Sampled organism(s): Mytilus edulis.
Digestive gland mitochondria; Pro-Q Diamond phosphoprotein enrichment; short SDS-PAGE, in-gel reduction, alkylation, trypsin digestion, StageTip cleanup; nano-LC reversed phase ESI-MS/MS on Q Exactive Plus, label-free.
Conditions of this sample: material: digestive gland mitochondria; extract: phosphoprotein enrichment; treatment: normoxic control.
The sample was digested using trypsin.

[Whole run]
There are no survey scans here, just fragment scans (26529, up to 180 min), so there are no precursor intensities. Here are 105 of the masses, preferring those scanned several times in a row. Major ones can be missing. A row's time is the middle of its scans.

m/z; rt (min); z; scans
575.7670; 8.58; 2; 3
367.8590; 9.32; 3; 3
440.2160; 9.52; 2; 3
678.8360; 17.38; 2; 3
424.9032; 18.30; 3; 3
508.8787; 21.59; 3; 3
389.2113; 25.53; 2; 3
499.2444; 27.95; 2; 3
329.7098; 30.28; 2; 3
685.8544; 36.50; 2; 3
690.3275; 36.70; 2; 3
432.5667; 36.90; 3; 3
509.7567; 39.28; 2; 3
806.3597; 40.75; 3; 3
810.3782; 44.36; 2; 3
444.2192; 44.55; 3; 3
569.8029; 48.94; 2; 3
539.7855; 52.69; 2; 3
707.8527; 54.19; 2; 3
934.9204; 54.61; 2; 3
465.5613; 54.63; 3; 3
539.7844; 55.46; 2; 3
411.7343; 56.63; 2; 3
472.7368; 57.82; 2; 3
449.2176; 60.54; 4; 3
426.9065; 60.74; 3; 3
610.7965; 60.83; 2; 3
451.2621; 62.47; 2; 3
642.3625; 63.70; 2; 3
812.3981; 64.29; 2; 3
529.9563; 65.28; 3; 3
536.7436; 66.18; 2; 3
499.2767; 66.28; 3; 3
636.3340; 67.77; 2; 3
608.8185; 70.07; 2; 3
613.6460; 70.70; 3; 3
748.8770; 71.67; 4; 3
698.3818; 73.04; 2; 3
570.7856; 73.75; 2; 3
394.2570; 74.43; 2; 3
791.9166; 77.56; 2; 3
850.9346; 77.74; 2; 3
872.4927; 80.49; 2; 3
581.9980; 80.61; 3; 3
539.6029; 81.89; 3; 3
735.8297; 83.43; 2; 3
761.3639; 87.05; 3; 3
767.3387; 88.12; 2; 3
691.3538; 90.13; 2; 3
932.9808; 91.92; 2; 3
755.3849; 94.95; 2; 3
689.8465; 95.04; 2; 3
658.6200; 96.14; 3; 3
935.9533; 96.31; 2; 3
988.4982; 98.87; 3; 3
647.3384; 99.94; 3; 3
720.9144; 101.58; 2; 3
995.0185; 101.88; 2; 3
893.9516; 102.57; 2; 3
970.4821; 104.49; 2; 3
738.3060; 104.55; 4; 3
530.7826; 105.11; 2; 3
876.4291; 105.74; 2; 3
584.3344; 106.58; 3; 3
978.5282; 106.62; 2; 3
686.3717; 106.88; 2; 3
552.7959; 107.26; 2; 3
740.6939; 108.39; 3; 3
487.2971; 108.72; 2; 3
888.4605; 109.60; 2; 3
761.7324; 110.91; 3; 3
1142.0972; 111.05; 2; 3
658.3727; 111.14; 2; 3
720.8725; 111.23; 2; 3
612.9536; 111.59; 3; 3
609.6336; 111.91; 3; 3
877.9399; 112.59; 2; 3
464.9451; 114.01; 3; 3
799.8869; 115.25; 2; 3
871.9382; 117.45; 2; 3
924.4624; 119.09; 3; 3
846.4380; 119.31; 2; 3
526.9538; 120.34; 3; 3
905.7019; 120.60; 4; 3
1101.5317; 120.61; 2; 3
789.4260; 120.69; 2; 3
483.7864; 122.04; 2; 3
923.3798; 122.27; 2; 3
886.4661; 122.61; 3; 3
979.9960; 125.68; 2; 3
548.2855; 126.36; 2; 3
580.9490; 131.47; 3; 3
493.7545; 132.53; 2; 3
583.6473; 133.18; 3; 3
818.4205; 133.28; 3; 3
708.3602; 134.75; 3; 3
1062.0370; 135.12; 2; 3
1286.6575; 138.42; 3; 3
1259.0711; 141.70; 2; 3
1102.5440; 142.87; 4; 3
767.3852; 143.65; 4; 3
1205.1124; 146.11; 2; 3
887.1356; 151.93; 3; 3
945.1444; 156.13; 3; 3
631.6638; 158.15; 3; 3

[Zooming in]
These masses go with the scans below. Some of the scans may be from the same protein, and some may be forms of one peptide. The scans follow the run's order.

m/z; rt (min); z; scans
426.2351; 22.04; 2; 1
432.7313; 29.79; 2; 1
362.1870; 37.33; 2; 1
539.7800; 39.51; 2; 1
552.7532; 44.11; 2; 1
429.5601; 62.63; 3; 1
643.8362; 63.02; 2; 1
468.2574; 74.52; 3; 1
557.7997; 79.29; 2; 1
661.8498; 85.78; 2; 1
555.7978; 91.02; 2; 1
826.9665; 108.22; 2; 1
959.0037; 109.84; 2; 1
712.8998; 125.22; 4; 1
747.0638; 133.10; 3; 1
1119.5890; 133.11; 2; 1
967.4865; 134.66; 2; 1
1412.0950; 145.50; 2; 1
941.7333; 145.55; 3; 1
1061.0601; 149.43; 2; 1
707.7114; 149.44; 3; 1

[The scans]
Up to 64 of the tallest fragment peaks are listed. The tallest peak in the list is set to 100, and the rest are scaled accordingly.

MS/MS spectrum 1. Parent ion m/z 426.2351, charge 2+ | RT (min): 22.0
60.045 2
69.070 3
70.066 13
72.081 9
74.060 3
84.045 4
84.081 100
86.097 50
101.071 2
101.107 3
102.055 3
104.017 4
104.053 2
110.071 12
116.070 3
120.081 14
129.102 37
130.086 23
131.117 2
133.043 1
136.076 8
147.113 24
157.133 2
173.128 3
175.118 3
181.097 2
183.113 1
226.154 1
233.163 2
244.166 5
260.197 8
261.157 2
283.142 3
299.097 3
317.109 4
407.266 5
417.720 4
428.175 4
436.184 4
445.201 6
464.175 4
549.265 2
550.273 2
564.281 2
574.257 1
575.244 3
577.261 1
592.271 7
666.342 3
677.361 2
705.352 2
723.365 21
Proposed sequence: KGGSDFLK
Certainty: firm
Lower-ranked matches: none close
From: NADH dehydrogenase [ubiquinone] 1 alpha subcomplex subunit 9, mitochondrial (MEDL_16880, A0A8S3R5Y8)
Peak annotations: 84.081 [K-NH3 immonium] | 86.097 [L/I immonium] | 129.102 [y1-H2O] | 147.113 [y1] | 130.086 [y1-NH3] | 723.365 [y7] | 120.081 [F immonium] | 260.197 [y2] | 592.271 [b6] | 445.201 [b5] | 407.266 [y3] | 428.175 [b5-NH3] | 417.720 [prec-NH3++] | 317.109 [internal GGSD] | 101.107 [a1] | 666.342 [y6] | 575.244 [b6-NH3] | 705.352 [b7] | 233.163 [internal FL-CO] | 261.157 [internal FL] | 60.045 [S immonium] | 677.361 [a7] | 574.257 [b6-H2O]

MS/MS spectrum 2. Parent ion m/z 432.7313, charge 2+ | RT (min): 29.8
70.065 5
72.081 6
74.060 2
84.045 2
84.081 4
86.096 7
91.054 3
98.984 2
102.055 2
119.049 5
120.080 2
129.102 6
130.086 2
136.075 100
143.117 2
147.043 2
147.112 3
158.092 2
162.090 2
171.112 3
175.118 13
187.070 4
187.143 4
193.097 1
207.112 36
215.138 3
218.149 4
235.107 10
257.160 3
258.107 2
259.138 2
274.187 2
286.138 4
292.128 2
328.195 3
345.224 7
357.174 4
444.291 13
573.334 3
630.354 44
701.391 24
Proposed sequence: YAGEVAVR
Certainty: firm
Lower-ranked matches: none close
From: NADH dehydrogenase [ubiquinone] 1 alpha subcomplex subunit 9, mitochondrial (MEDL_16880, A0A8S3R5Y8)
Peak annotations: 136.075 [Y immonium] | 630.354 [y6] | 207.112 [a2] | 701.391 [y7] | 175.118 [y1] | 444.291 [y4] | 235.107 [b2] | 345.224 [y3] | 72.081 [V immonium] | 187.070 [internal GE] | 357.174 [internal AGEV] | 286.138 [internal GEV] | 328.195 [y3-NH3] | 257.160 [y2-NH3] | 573.334 [y5] | 171.112 [internal VA] | 258.107 [internal AGE] | 158.092 [y1-NH3] | 84.045 [E-H2O immonium] | 102.055 [E immonium] | 143.117 [internal VA-CO] | 292.128 [b3] | 274.187 [y2]

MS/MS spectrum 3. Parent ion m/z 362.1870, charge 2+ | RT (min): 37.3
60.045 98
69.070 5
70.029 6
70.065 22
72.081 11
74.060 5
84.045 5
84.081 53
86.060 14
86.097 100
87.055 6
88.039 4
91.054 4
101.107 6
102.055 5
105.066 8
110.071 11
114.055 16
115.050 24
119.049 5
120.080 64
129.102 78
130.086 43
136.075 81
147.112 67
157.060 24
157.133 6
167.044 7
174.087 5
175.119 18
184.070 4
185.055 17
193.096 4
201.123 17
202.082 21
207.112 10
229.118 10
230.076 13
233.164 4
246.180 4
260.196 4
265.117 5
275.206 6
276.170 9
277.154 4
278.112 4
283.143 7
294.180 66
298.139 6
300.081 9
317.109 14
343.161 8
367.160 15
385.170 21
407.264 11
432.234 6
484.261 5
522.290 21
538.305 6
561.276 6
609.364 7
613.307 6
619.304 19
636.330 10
Compared with scan 1, this peptide measures about 128.10 Da lighter. Recurring here: scan 1's y1, y2 and y3. Moved by the same mass: scan 1's b5 to 317.109 (b4 here).
Proposed sequence: GGSDFLK
Certainty: good
Lower-ranked matches: none close
From: NADH dehydrogenase [ubiquinone] 1 alpha subcomplex subunit 9, mitochondrial (MEDL_16880, A0A8S3R5Y8)
Peak annotations: 86.097 [L/I immonium] | 60.045 [S immonium] | 129.102 [y1-H2O] | 147.112 [y1] | 120.080 [F immonium] | 84.081 [K-NH3 immonium] | 130.086 [y1-NH3] | 115.050 [b2] | 202.082 [b3] | 522.290 [y4] | 317.109 [b4] | 407.264 [y3] | 87.055 [a2] | 101.107 [K immonium] | 174.087 [a3] | 260.196 [y2] | 88.039 [D immonium] | 184.070 [b3-H2O]

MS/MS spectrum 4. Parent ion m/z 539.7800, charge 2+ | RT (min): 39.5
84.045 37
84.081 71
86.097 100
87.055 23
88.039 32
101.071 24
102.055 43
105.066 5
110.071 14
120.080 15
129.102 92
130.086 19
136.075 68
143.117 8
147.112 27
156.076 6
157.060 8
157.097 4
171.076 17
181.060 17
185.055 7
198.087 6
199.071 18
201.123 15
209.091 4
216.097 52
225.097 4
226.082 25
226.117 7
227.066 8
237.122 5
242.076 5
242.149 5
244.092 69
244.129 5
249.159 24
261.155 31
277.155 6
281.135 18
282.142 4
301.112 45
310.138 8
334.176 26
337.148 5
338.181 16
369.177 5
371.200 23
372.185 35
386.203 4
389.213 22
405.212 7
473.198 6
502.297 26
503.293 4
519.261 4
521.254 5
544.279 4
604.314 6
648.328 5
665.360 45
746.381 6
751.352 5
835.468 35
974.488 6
Proposed sequence: NEGIYIQNK
Certainty: firm
Lower-ranked matches: none close
From: Major vault protein (MEDL_12087, A0A8S3QQT6)
Peak annotations: 86.097 [L/I immonium] | 129.102 [y1-H2O] | 84.081 [K-NH3 immonium] | 244.092 [b2] | 136.075 [Y immonium] | 216.097 [a2] | 301.112 [b3] | 665.360 [y5] | 102.055 [E immonium] | 84.045 [E-H2O immonium] | 372.185 [y3-NH3] | 835.468 [y7] | 261.155 [y2] | 147.112 [y1] | 334.176 [internal GIY] | 502.297 [y4] | 226.082 [b2-H2O] | 249.159 [internal IY-CO] | 101.071 [Q immonium] | 371.200 [y3-H2O] | 87.055 [a1] | 389.213 [y3] | 130.086 [y1-NH3] | 227.066 [b2-NH3] | 405.212 [internal YIQ] | 277.155 [internal IY] | 648.328 [y5-NH3] | 244.129 [y2-NH3] | 242.149 [internal IQ]

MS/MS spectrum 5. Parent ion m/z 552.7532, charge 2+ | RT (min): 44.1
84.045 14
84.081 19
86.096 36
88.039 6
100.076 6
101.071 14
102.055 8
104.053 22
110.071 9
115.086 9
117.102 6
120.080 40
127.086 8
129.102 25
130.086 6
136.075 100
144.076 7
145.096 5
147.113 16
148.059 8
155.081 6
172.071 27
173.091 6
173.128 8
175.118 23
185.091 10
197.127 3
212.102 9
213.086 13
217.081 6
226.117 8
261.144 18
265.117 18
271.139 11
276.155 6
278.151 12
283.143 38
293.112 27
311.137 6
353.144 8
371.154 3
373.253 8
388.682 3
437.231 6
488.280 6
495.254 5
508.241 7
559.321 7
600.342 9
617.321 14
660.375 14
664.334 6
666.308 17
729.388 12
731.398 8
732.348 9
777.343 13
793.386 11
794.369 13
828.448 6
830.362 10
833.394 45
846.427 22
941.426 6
Proposed sequence: YFQSATEMK
Certainty: firm
Lower-ranked matches: none close
From: Testis-expressed protein 2 (MEDL_28908, A0A8S3S7M4)
Peak annotations: 136.075 [Y immonium] | 120.080 [F immonium] | 283.143 [a2] | 129.102 [y1-H2O] | 104.053 [M immonium] | 84.081 [K-NH3 immonium] | 666.308 [y6] | 147.113 [y1] | 101.071 [Q immonium] | 84.045 [E-H2O immonium] | 794.369 [y7] | 777.343 [y7-NH3] | 278.151 [y2] | 102.055 [E immonium] | 508.241 [y4] | 130.086 [y1-NH3] | 941.426 [y8] | 311.137 [b2] | 388.682 [y7-H2O++]
Probably co-isolated: NGVTDEDVVR, 2+, precursor 552.27. Ions: 172.071 [b2] | 175.118 [y1] | 271.139 [b3] | 373.253 [y3] | 488.280 [y4] | 617.321 [y5] | 732.348 [y6] | 833.394 [y7]

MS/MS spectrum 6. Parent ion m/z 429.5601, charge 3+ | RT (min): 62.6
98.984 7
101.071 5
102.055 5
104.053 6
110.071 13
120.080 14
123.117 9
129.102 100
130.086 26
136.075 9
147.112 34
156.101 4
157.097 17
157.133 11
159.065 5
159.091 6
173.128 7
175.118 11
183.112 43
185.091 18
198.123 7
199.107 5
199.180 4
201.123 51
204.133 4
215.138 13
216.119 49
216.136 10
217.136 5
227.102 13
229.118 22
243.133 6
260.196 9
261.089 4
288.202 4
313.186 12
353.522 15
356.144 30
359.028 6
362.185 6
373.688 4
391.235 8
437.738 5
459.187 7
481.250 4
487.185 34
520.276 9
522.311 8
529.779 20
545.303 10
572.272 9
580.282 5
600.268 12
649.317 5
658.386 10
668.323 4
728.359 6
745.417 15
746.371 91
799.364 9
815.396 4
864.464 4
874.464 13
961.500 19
Proposed sequence: LDPSKPEEMIK
Certainty: firm
Lower-ranked matches: none close
From: LRP chaperone MESD,LDLR chaperone boca (MEDL_36422, A0A8S3SQF4)
Peak annotations: 129.102 [y1-H2O] | 746.371 [y6] | 201.123 [a2] | 487.185 [internal PEEM] | 147.112 [y1] | 356.144 [internal PEE] | 130.086 [y1-NH3] | 229.118 [b2] | 529.779 [y9++] | 961.500 [y8] | 353.522 [y9+++] | 874.464 [y7] | 600.268 [internal PEEMI] | 313.186 [internal PSK] | 260.196 [y2] | 520.276 [y4] | 391.235 [y3] | 104.053 [M immonium] | 728.359 [y6-H2O] | 102.055 [E immonium] | 649.317 [y5] | 437.738 [y7++] | 668.323 [internal PSKPEE] | 373.688 [y6++] | 481.250 [y8++]

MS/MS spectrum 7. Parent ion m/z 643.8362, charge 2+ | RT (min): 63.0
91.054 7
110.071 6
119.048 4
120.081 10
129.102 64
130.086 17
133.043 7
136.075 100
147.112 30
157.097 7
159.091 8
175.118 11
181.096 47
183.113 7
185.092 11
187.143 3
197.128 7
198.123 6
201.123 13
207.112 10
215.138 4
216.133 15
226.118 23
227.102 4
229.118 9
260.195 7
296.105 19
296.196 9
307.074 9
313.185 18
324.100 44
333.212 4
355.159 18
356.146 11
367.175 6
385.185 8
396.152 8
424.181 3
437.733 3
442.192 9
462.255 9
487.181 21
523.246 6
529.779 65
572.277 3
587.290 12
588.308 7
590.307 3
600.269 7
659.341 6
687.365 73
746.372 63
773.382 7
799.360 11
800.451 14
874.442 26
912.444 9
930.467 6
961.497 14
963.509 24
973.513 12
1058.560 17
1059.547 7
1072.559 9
Same neutral mass as scan 6, in a different charge state and at about the same time. Shared peaks include scan 6's b2, y1, y2, y6, y7++, y8 and y9++.
Proposed sequence: LDPSKPEEMIK
Certainty: firm
Lower-ranked matches: none close
From: LRP chaperone MESD,LDLR chaperone boca (MEDL_36422, A0A8S3SQF4)
Peak annotations: 529.779 [y9++] | 129.102 [y1-H2O] | 746.372 [y6] | 147.112 [y1] | 487.181 [internal PEEM] | 313.185 [internal PSK] | 130.086 [y1-NH3] | 1058.560 [y9] | 961.497 [y8] | 201.123 [a2] | 587.290 [y10++] | 356.146 [internal PEE] | 229.118 [b2] | 600.269 [internal PEEMI] | 260.195 [y2] | 437.733 [y7++]
Probably co-isolated: YC(+57.02)YLPQESVK, 2+, precursor 643.81. Ions: 324.100 [b2] | 333.212 [y3] | 462.255 [y4] | 687.365 [y6] | 800.451 [y7] | 963.509 [y8]

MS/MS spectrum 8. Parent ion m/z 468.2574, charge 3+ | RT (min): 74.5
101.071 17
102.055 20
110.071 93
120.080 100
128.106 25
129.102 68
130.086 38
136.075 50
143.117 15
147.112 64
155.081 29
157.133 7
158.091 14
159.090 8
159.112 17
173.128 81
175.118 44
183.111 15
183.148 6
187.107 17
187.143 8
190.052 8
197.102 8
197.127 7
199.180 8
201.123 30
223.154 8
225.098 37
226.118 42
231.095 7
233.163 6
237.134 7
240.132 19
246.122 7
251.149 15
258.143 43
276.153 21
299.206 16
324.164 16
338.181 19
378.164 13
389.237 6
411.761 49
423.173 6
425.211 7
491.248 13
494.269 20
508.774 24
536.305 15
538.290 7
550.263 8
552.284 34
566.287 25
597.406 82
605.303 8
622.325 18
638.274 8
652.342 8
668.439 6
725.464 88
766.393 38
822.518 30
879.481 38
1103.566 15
Proposed sequence: VTVSHITEFIEK
Certainty: firm
Lower-ranked matches: none close
From: Testis-expressed protein 2 (MEDL_28908, A0A8S3S7M4)
Peak annotations: 120.080 [F immonium] | 110.071 [H immonium] | 173.128 [a2] | 129.102 [y1-H2O] | 147.112 [y1] | 258.143 [y2-H2O] | 130.086 [y1-NH3] | 766.393 [y6] | 879.481 [y7] | 225.098 [internal SH] | 552.284 [y9++] | 201.123 [b2] | 508.774 [y8++] | 276.153 [y2] | 102.055 [E immonium] | 338.181 [internal SHI] | 159.112 [internal VS-CO] | 187.107 [internal VS] | 324.164 [internal VSH] | 536.305 [y4] | 1103.566 [y9] | 183.111 [b2-H2O] | 251.149 [internal HI] | 378.164 [internal TEF] | 491.248 [internal ITEF] | 223.154 [internal HI-CO] | 652.342 [y11++] | 197.102 [internal SH-CO] | 425.211 [internal TVSH] | 231.095 [internal TE] | 389.237 [y3]

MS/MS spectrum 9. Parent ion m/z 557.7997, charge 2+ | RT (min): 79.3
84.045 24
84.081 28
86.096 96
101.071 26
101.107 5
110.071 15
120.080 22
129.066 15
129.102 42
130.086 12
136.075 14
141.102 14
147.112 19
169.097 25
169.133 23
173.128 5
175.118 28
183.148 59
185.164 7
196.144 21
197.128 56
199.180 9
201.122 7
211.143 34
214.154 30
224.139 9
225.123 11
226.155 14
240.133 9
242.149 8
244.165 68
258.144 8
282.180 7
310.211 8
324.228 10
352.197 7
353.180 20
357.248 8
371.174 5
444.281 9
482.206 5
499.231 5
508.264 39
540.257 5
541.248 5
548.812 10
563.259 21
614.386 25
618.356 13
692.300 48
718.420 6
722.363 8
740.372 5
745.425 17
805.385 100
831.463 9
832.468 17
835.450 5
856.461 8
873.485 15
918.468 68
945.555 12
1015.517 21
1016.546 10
Proposed sequence: no reliable match

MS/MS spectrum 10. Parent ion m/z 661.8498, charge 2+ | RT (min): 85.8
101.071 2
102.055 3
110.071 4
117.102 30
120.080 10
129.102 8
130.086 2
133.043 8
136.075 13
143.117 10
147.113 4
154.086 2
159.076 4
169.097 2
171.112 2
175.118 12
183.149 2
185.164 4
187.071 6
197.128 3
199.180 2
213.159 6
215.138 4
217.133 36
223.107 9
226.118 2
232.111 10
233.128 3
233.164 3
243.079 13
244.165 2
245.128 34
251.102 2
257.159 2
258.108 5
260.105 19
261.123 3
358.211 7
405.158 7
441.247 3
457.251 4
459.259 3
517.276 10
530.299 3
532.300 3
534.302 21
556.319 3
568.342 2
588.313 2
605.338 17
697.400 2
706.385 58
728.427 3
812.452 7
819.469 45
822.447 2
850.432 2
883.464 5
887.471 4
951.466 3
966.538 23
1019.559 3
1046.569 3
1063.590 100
Proposed sequence: VC(+57.02)PFITAPYVR
Certainty: firm
Lower-ranked matches: none close
From: NADH dehydrogenase [ubiquinone] 1 alpha subcomplex subunit 9, mitochondrial (MEDL_16880, A0A8S3R5Y8)
Peak annotations: 1063.590 [y9] | 706.385 [y6] | 819.469 [y7] | 217.133 [internal PF-CO] | 245.128 [internal PF] | 966.538 [y8] | 534.302 [y4] | 260.105 [b2] | 605.338 [y5] | 136.075 [Y immonium] | 175.118 [y1] | 517.276 [y4-NH3] | 232.111 [a2] | 120.080 [F immonium] | 133.043 [C(cam) immonium] | 405.158 [internal C(+57.02)PF] | 358.211 [internal PFI] | 215.138 [internal IT] | 532.300 [y9++] | 261.123 [internal PY] | 233.128 [internal PY-CO] | 530.299 [internal PFITA] | 1046.569 [y9-NH3] | 459.259 [internal PFIT] | 197.128 [internal IT-H2O] | 169.097 [internal AP] | 588.313 [y5-NH3] | 257.159 [y2-NH3]

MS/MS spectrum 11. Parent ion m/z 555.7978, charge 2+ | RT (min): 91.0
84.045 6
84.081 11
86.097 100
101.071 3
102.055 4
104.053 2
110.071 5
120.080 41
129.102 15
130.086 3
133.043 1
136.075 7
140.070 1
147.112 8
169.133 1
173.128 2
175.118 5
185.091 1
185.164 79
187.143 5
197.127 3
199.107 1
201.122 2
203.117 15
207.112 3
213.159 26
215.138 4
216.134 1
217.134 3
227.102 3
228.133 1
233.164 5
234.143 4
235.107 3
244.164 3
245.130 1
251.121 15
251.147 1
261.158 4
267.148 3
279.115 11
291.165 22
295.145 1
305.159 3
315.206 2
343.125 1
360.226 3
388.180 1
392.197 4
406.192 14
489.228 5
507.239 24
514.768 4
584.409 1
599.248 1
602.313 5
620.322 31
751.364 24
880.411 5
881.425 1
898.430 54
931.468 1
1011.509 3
Proposed sequence: VIFMLTDGSK
Certainty: firm
Lower-ranked matches: none close
From: LRP chaperone MESD,LDLR chaperone boca (MEDL_36422, A0A8S3SQF4)
Peak annotations: 86.097 [L/I immonium] | 185.164 [a2] | 898.430 [y8] | 120.080 [F immonium] | 620.322 [y6] | 213.159 [b2] | 751.364 [y7] | 507.239 [y5] | 291.165 [y3] | 251.121 [internal FM-CO] | 129.102 [y1-H2O] | 406.192 [y4] | 84.081 [K-NH3 immonium] | 279.115 [internal FM] | 147.112 [y1] | 187.143 [internal LT-CO] | 489.228 [y5-H2O] | 602.313 [y6-H2O] | 233.164 [internal IF-CO] | 234.143 [y2] | 392.197 [internal IFM] | 215.138 [internal LT] | 261.158 [internal IF] | 360.226 [b3] | 197.127 [internal LT-H2O] | 130.086 [y1-NH3] | 217.134 [internal ML-CO] | 1011.509 [y9] | 104.053 [M immonium] | 388.180 [y4-H2O] | 245.130 [internal ML] | 216.134 [y2-H2O]

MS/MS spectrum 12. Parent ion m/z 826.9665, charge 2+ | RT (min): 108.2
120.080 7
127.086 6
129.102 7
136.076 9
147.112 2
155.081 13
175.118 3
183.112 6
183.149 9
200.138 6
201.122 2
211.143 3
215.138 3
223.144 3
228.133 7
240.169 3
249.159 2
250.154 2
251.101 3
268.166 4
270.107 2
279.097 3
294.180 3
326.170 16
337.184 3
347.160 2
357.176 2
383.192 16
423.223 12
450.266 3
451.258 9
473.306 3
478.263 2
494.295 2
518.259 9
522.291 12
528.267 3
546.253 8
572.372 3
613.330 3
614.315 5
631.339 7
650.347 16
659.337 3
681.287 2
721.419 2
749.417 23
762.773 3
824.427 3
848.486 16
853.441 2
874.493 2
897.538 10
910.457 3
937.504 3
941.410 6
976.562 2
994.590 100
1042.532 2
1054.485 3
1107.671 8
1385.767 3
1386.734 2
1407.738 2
Proposed sequence: GPIDYIPPVEVQVVK
Certainty: firm
Lower-ranked matches: none close
From: Major vault protein (MEDL_12087, A0A8S3QQT6)
Peak annotations: 994.590 [y9] | 326.170 [internal PID] | 650.347 [internal PPVEVQ] | 383.192 [b4] | 155.081 [b2] | 522.291 [internal PPVEV] | 423.223 [internal PPVE] | 897.538 [y8] | 518.259 [a5] | 136.076 [Y immonium] | 183.149 [internal PI-CO] | 1107.671 [y10] | 546.253 [b5] | 631.339 [a6] | 129.102 [y1-H2O] | 228.133 [internal VQ] | 127.086 [a2] | 200.138 [internal VQ-CO] | 268.166 [b3] | 473.306 [y4] | 294.180 [internal PPV] | 240.169 [a3] | 211.143 [internal PI] | 572.372 [y5] | 1385.767 [y12] | 251.101 [internal DY-CO] | 279.097 [internal DY] | 659.337 [b6] | 1407.738 [b13] | 357.176 [internal EVQ] | 853.441 [b8] | 147.112 [y1] | 250.154 [b3-H2O]

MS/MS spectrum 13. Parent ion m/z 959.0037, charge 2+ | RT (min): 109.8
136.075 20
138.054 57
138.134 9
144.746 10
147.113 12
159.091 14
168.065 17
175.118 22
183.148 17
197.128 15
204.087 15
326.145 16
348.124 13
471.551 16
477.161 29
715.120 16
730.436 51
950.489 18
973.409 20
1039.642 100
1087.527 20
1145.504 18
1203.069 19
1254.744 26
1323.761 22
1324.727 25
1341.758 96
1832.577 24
Proposed sequence: AM(+15.99)EEVSNTPLVLTVELR
Certainty: good
Lower-ranked matches: none close
From: Testis-expressed protein 2 (MEDL_28908, A0A8S3S7M4)
Peak annotations: 1039.642 [y9] | 1341.758 [y12] | 730.436 [y6] | 477.161 [b4] | 1254.744 [y11] | 1324.727 [y12-NH3] | 1323.761 [y12-H2O] | 175.118 [y1] | 950.489 [prec-NH3++] | 348.124 [b3]

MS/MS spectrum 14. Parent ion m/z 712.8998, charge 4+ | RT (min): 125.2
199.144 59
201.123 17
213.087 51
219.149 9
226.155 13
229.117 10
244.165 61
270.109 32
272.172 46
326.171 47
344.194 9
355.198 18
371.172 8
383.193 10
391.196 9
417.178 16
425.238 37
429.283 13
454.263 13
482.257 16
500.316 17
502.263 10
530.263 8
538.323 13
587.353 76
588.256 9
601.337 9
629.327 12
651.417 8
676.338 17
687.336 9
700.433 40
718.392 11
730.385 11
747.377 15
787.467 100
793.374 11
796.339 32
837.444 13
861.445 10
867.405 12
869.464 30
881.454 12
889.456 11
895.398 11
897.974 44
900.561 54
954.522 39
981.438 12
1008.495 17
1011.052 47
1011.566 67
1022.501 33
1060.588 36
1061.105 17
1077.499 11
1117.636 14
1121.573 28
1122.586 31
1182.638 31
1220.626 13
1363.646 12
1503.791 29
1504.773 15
Proposed sequence: VVFGPDLVILGPHENFNVLSLSAGKPK as its M+1 isotope
Certainty: firm
Lower-ranked matches: none close
From: Major vault protein (MEDL_12087, A0A8S3QQT6)
Peak annotations: 787.467 [y8] | 587.353 [y6] | 244.165 [y2] | 199.144 [b2] | 900.561 [y9] | 213.087 [internal PD] | 326.171 [internal PDL] | 1011.052 [y19++] | 897.974 [y17++] | 700.433 [y7] | 954.522 [y18++] | 425.238 [internal PDLV] | 1060.588 [y20++] | 270.109 [internal GPD] | 1122.586 [b21-NH3++] | 869.464 [y16++] | 1503.791 [y14] | 201.123 [internal LS] | 500.316 [y5] | 417.178 [internal FGPD] | 429.283 [y4] | 226.155 [y2-H2O] | 538.323 [internal PDLVI] | 889.456 [y17-NH3++] | 383.193 [internal GPDL] | 229.117 [internal DL] | 344.194 [internal SAGK]

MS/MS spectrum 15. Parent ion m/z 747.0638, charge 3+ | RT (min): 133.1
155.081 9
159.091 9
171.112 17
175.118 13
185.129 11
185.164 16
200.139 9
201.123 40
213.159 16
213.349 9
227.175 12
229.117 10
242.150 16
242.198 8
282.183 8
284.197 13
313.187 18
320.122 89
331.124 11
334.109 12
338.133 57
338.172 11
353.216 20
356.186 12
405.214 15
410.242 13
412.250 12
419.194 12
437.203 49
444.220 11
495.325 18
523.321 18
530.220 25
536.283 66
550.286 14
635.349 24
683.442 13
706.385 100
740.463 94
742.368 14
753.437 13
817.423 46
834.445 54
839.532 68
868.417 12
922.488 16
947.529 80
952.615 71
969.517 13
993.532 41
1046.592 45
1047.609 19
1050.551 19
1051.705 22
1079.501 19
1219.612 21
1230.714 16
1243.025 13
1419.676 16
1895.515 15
Proposed sequence: SSYVLSDQQAIVLQAVNQFK as its M+1 isotope
Certainty: firm
Lower-ranked matches: none close
From: Major vault protein (MEDL_12087, A0A8S3QQT6)
Peak annotations: 706.385 [y6] | 320.122 [b3-H2O] | 947.529 [y8] | 536.283 [y4] | 338.133 [b3] | 834.445 [y7] | 437.203 [b4] | 817.423 [y7-NH3] | 1046.592 [y9] | 201.123 [internal LS] | 635.349 [y5] | 1079.501 [b10] | 313.187 [internal QAI] | 171.112 [internal AV] | 185.164 [internal VL-CO] | 213.159 [internal VL] | 1230.714 [y11] | 242.150 [internal LQ] | 405.214 [y3-NH3] | 550.286 [b5] | 284.197 [internal AIV] | 419.194 [b4-H2O] | 185.129 [internal AI] | 331.124 [internal SDQ]

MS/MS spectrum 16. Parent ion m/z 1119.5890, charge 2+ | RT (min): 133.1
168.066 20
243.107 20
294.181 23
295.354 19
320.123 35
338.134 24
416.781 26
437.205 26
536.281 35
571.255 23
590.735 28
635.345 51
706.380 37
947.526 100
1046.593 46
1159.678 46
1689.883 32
Proposed sequence: SSYVLSDQQAIVLQAVNQFK
Certainty: good
Lower-ranked matches: none close
From: Major vault protein (MEDL_12087, A0A8S3QQT6)
Peak annotations: 947.526 [y8] | 635.345 [y5] | 1159.678 [y10] | 1046.593 [y9] | 706.380 [y6] | 320.123 [b3-H2O] | 536.281 [y4] | 437.205 [b4] | 338.134 [b3] | 294.181 [y2] | 243.107 [internal NQ]

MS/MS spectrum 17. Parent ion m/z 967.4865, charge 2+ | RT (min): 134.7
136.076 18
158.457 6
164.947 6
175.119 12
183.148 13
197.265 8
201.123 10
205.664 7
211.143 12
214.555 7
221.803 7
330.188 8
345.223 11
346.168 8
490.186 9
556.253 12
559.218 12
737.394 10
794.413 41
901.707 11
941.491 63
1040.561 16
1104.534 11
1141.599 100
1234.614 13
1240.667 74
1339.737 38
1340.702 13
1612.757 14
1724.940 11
Proposed sequence: SSFSGEVVTVFGSTGFLGR
Certainty: firm
Lower-ranked matches: none close
From: NADH dehydrogenase [ubiquinone] 1 alpha subcomplex subunit 9, mitochondrial (MEDL_16880, A0A8S3R5Y8)
Peak annotations: 1141.599 [y11] | 1240.667 [y12] | 941.491 [y9] | 794.413 [y8] | 1339.737 [y13] | 1040.561 [y10] | 175.119 [y1] | 345.223 [y3] | 737.394 [y7] | 201.123 [internal VT]

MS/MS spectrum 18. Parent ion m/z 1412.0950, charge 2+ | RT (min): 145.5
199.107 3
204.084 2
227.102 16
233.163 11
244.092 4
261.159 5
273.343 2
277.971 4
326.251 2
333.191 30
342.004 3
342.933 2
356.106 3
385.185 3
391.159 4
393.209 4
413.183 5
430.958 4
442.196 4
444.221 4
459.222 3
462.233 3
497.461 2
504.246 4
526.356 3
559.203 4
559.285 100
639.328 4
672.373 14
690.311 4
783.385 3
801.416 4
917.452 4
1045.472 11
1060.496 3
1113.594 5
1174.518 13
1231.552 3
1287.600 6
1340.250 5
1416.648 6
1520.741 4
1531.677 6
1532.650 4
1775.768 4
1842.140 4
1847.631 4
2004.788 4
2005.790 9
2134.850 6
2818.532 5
Proposed sequence: LFDQWEDNDEDELEEDELPEWK
Certainty: firm
Lower-ranked matches: none close
From: LRP chaperone MESD,LDLR chaperone boca (MEDL_36422, A0A8S3SQF4)
Peak annotations: 559.285 [y4] | 333.191 [y2] | 227.102 [internal PE] | 672.373 [y5] | 1174.518 [y9] | 1045.472 [y8] | 233.163 [a2] | 2005.790 [y16 isotope] | 1531.677 [y12] | 1287.600 [y10] | 1416.648 [y11] | 413.183 [internal PEW] | 261.159 [b2] | 444.221 [y3-H2O] | 1775.768 [y14] | 2004.788 [y16] | 690.311 [b5] | 504.246 [b4] | 244.092 [internal DQ] | 391.159 [internal FDQ] | 801.416 [y6] | 462.233 [y3] | 199.107 [internal PE-CO]

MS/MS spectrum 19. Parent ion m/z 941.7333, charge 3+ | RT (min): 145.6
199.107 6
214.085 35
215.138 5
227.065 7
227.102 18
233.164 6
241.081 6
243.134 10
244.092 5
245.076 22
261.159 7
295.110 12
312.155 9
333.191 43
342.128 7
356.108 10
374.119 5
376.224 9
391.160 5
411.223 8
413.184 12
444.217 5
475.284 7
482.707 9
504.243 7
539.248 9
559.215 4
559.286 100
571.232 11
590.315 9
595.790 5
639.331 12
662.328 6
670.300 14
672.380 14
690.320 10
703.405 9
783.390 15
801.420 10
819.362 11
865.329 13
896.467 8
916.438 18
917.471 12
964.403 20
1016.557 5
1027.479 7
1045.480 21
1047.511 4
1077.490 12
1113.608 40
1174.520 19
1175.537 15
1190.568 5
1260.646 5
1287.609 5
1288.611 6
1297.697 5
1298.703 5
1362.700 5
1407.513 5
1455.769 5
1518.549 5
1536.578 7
Same neutral mass as scan 18, at another charge and at about the same time. The peaks in common include scan 18's b4, b5, y2, y4, y6, y8, y9 and y10.
Proposed sequence: LFDQWEDNDEDELEEDELPEWK
Certainty: firm
Lower-ranked matches: none close
From: LRP chaperone MESD,LDLR chaperone boca (MEDL_36422, A0A8S3SQF4)
Peak annotations: 559.286 [y4] | 333.191 [y2] | 245.076 [internal ED] | 1045.480 [y8] | 1174.520 [y9] | 227.102 [internal PE] | 916.438 [y7] | 783.390 [y6-H2O] | 413.184 [internal PEW] | 819.362 [b6] | 243.134 [internal EL] | 801.420 [y6] | 690.320 [b5] | 356.108 [internal EDE-H2O] | 1027.479 [y8-H2O] | 1536.578 [b12] | 261.159 [b2] | 227.065 [internal ED-H2O] | 504.243 [b4] | 233.164 [a2] | 662.328 [a5] | 199.107 [internal PE-CO] | 1288.611 [y10 isotope] | 1407.513 [b11] | 374.119 [internal EDE] | 391.160 [internal FDQ] | 244.092 [internal DQ] | 444.217 [y3-H2O] | 215.138 [internal EL-CO] | 1287.609 [y10] | 1518.549 [b12-H2O] | 559.215 [internal DQWE]

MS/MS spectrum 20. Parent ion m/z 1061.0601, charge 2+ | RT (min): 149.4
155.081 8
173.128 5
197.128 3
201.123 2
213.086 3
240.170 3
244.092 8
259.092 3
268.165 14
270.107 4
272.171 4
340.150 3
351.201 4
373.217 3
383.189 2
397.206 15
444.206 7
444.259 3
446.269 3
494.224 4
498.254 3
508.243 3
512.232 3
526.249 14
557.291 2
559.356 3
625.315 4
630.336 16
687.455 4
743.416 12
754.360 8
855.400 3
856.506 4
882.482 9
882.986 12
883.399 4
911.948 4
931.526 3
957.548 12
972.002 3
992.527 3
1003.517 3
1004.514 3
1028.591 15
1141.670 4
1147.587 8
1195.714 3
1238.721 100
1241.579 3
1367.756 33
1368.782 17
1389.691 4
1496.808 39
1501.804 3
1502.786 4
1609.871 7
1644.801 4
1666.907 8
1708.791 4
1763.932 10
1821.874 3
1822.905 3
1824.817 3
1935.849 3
Proposed sequence: ELDPGLEEPIATLIWATPR
Certainty: firm
Lower-ranked matches: none close
From: IST1 homolog (MEDL_60400, A0A8S3USD8)
Peak annotations: 1238.721 [y11] | 1496.808 [y13] | 1367.756 [y12] | 630.336 [y5] | 1028.591 [y9] | 397.206 [internal PGLE] | 268.165 [internal PGL] | 526.249 [internal PGLEE] | 957.548 [y8] | 882.986 [y16++ isotope] | 743.416 [y6] | 882.482 [y16++] | 155.081 [internal PG] | 754.360 [b7] | 1666.907 [y15] | 1609.871 [y14] | 856.506 [y7] | 883.399 [b8] | 625.315 [b6] | 270.107 [internal DPG] | 272.171 [y2] | 494.224 [b5-H2O] | 1141.670 [y10] | 512.232 [b5] | 213.086 [internal DP] | 855.400 [a8] | 444.259 [y4] | 340.150 [b3-H2O] | 373.217 [y3] | 259.092 [internal EE] | 383.189 [internal LDPG]

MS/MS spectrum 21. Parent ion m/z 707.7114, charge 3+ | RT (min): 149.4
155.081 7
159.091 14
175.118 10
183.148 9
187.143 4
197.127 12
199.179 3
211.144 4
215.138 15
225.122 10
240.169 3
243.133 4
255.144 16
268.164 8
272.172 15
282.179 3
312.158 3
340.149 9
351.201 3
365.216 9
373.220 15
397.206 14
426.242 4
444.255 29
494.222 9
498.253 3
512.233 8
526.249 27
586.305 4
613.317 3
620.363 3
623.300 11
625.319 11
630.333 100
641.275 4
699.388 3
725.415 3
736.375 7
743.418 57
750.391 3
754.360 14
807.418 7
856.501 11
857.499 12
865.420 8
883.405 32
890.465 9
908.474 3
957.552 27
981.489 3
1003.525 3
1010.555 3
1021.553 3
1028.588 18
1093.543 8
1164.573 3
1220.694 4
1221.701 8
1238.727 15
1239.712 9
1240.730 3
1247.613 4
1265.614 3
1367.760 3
The same neutral mass as scan 20, in a different charge state and at about the same time. Shared peaks include that scan's y4, y5, y6, y7, y8, y9, y11 and y12.
Proposed sequence: ELDPGLEEPIATLIWATPR
Certainty: firm
Lower-ranked matches: none close
From: IST1 homolog (MEDL_60400, A0A8S3USD8)
Peak annotations: 630.333 [y5] | 743.418 [y6] | 883.405 [b8] | 444.255 [y4] | 957.552 [y8] | 526.249 [internal PGLEE] | 1028.588 [y9] | 255.144 [y2-NH3] | 215.138 [a2] | 373.220 [y3] | 272.172 [y2] | 1238.727 [y11] | 397.206 [internal PGLE] | 159.091 [W immonium] | 754.360 [b7] | 856.501 [y7] | 623.300 [internal PGLEEP] | 625.319 [b6] | 225.122 [b2-H2O] | 175.118 [y1] | 340.149 [b3-H2O] | 183.148 [internal PI-CO] | 494.222 [b5-H2O] | 268.164 [internal PGL] | 1093.543 [b10] | 1221.701 [y11-NH3] | 512.233 [b5] | 155.081 [internal PG] | 1220.694 [y11-H2O] | 426.242 [y4-H2O] | 211.144 [internal PI] | 1247.613 [b12-H2O] | 243.133 [b2] | 613.317 [y5-NH3] | 1265.614 [b12] | 282.179 [internal PIA] | 1164.573 [b11] | 1367.760 [y12] | 725.415 [y6-H2O]

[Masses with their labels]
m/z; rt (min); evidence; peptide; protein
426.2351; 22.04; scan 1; KGGSDFLK; NADH dehydrogenase [ubiquinone] 1 alpha subcomplex subunit 9, mitochondrial (A0A8S3R5Y8)
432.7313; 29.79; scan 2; YAGEVAVR; NADH dehydrogenase [ubiquinone] 1 alpha subcomplex subunit 9, mitochondrial (A0A8S3R5Y8)
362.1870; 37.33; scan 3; GGSDFLK; NADH dehydrogenase [ubiquinone] 1 alpha subcomplex subunit 9, mitochondrial (A0A8S3R5Y8)
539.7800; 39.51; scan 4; NEGIYIQNK; Major vault protein (A0A8S3QQT6)
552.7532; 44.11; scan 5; YFQSATEMK; Testis-expressed protein 2 (A0A8S3S7M4)
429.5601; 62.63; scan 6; LDPSKPEEMIK; LRP chaperone MESD,LDLR chaperone boca (A0A8S3SQF4)
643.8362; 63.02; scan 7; LDPSKPEEMIK; LRP chaperone MESD,LDLR chaperone boca (A0A8S3SQF4)
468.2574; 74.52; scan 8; VTVSHITEFIEK; Testis-expressed protein 2 (A0A8S3S7M4)
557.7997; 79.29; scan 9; not assigned; -
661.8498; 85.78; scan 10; VC(+57.02)PFITAPYVR; NADH dehydrogenase [ubiquinone] 1 alpha subcomplex subunit 9, mitochondrial (A0A8S3R5Y8)
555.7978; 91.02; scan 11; VIFMLTDGSK; LRP chaperone MESD,LDLR chaperone boca (A0A8S3SQF4)
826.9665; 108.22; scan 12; GPIDYIPPVEVQVVK; Major vault protein (A0A8S3QQT6)
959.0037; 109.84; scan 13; AM(+15.99)EEVSNTPLVLTVELR; Testis-expressed protein 2 (A0A8S3S7M4)
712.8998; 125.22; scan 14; VVFGPDLVILGPHENFNVLSLSAGKPK as its M+1 isotope; Major vault protein (A0A8S3QQT6)
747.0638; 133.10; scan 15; SSYVLSDQQAIVLQAVNQFK as its M+1 isotope; Major vault protein (A0A8S3QQT6)
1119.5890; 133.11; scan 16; SSYVLSDQQAIVLQAVNQFK; Major vault protein (A0A8S3QQT6)
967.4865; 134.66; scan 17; SSFSGEVVTVFGSTGFLGR; NADH dehydrogenase [ubiquinone] 1 alpha subcomplex subunit 9, mitochondrial (A0A8S3R5Y8)
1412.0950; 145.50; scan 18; LFDQWEDNDEDELEEDELPEWK; LRP chaperone MESD,LDLR chaperone boca (A0A8S3SQF4)
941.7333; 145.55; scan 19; LFDQWEDNDEDELEEDELPEWK; LRP chaperone MESD,LDLR chaperone boca (A0A8S3SQF4)
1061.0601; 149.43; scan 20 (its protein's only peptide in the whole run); ELDPGLEEPIATLIWATPR; IST1 homolog (A0A8S3USD8) (rests on one peptide)
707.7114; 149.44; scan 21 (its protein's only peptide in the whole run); ELDPGLEEPIATLIWATPR; IST1 homolog (A0A8S3USD8) (rests on one peptide)

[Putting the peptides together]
- Scans 1, 2, 3, 10 and 17: 5 peptides of NADH dehydrogenase [ubiquinone] 1 alpha subcomplex subunit 9, mitochondrial (MEDL_16880, A0A8S3R5Y8). These scans cover residues 47-65, 180-187, 190-197 and 359-369 of its 397 residues.
- Scans 4, 12, 14, 15 and 16: 4 peptides of Major vault protein (MEDL_12087, A0A8S3QQT6). These scans cover residues 1062-1081, 1100-1114, 1124-1132 and 1224-1250 of its 1565 residues.
- Scans 5, 8 and 13: 3 peptides of Testis-expressed protein 2 (MEDL_28908, A0A8S3S7M4). These scans cover residues 39-47, 52-68 and 109-120 of its 172 residues.
- Scans 6, 7, 11, 18 and 19: 3 peptides of LRP chaperone MESD,LDLR chaperone boca (MEDL_36422, A0A8S3SQF4). These scans cover residues 58-79, 90-100 and 151-160 of its 240 residues.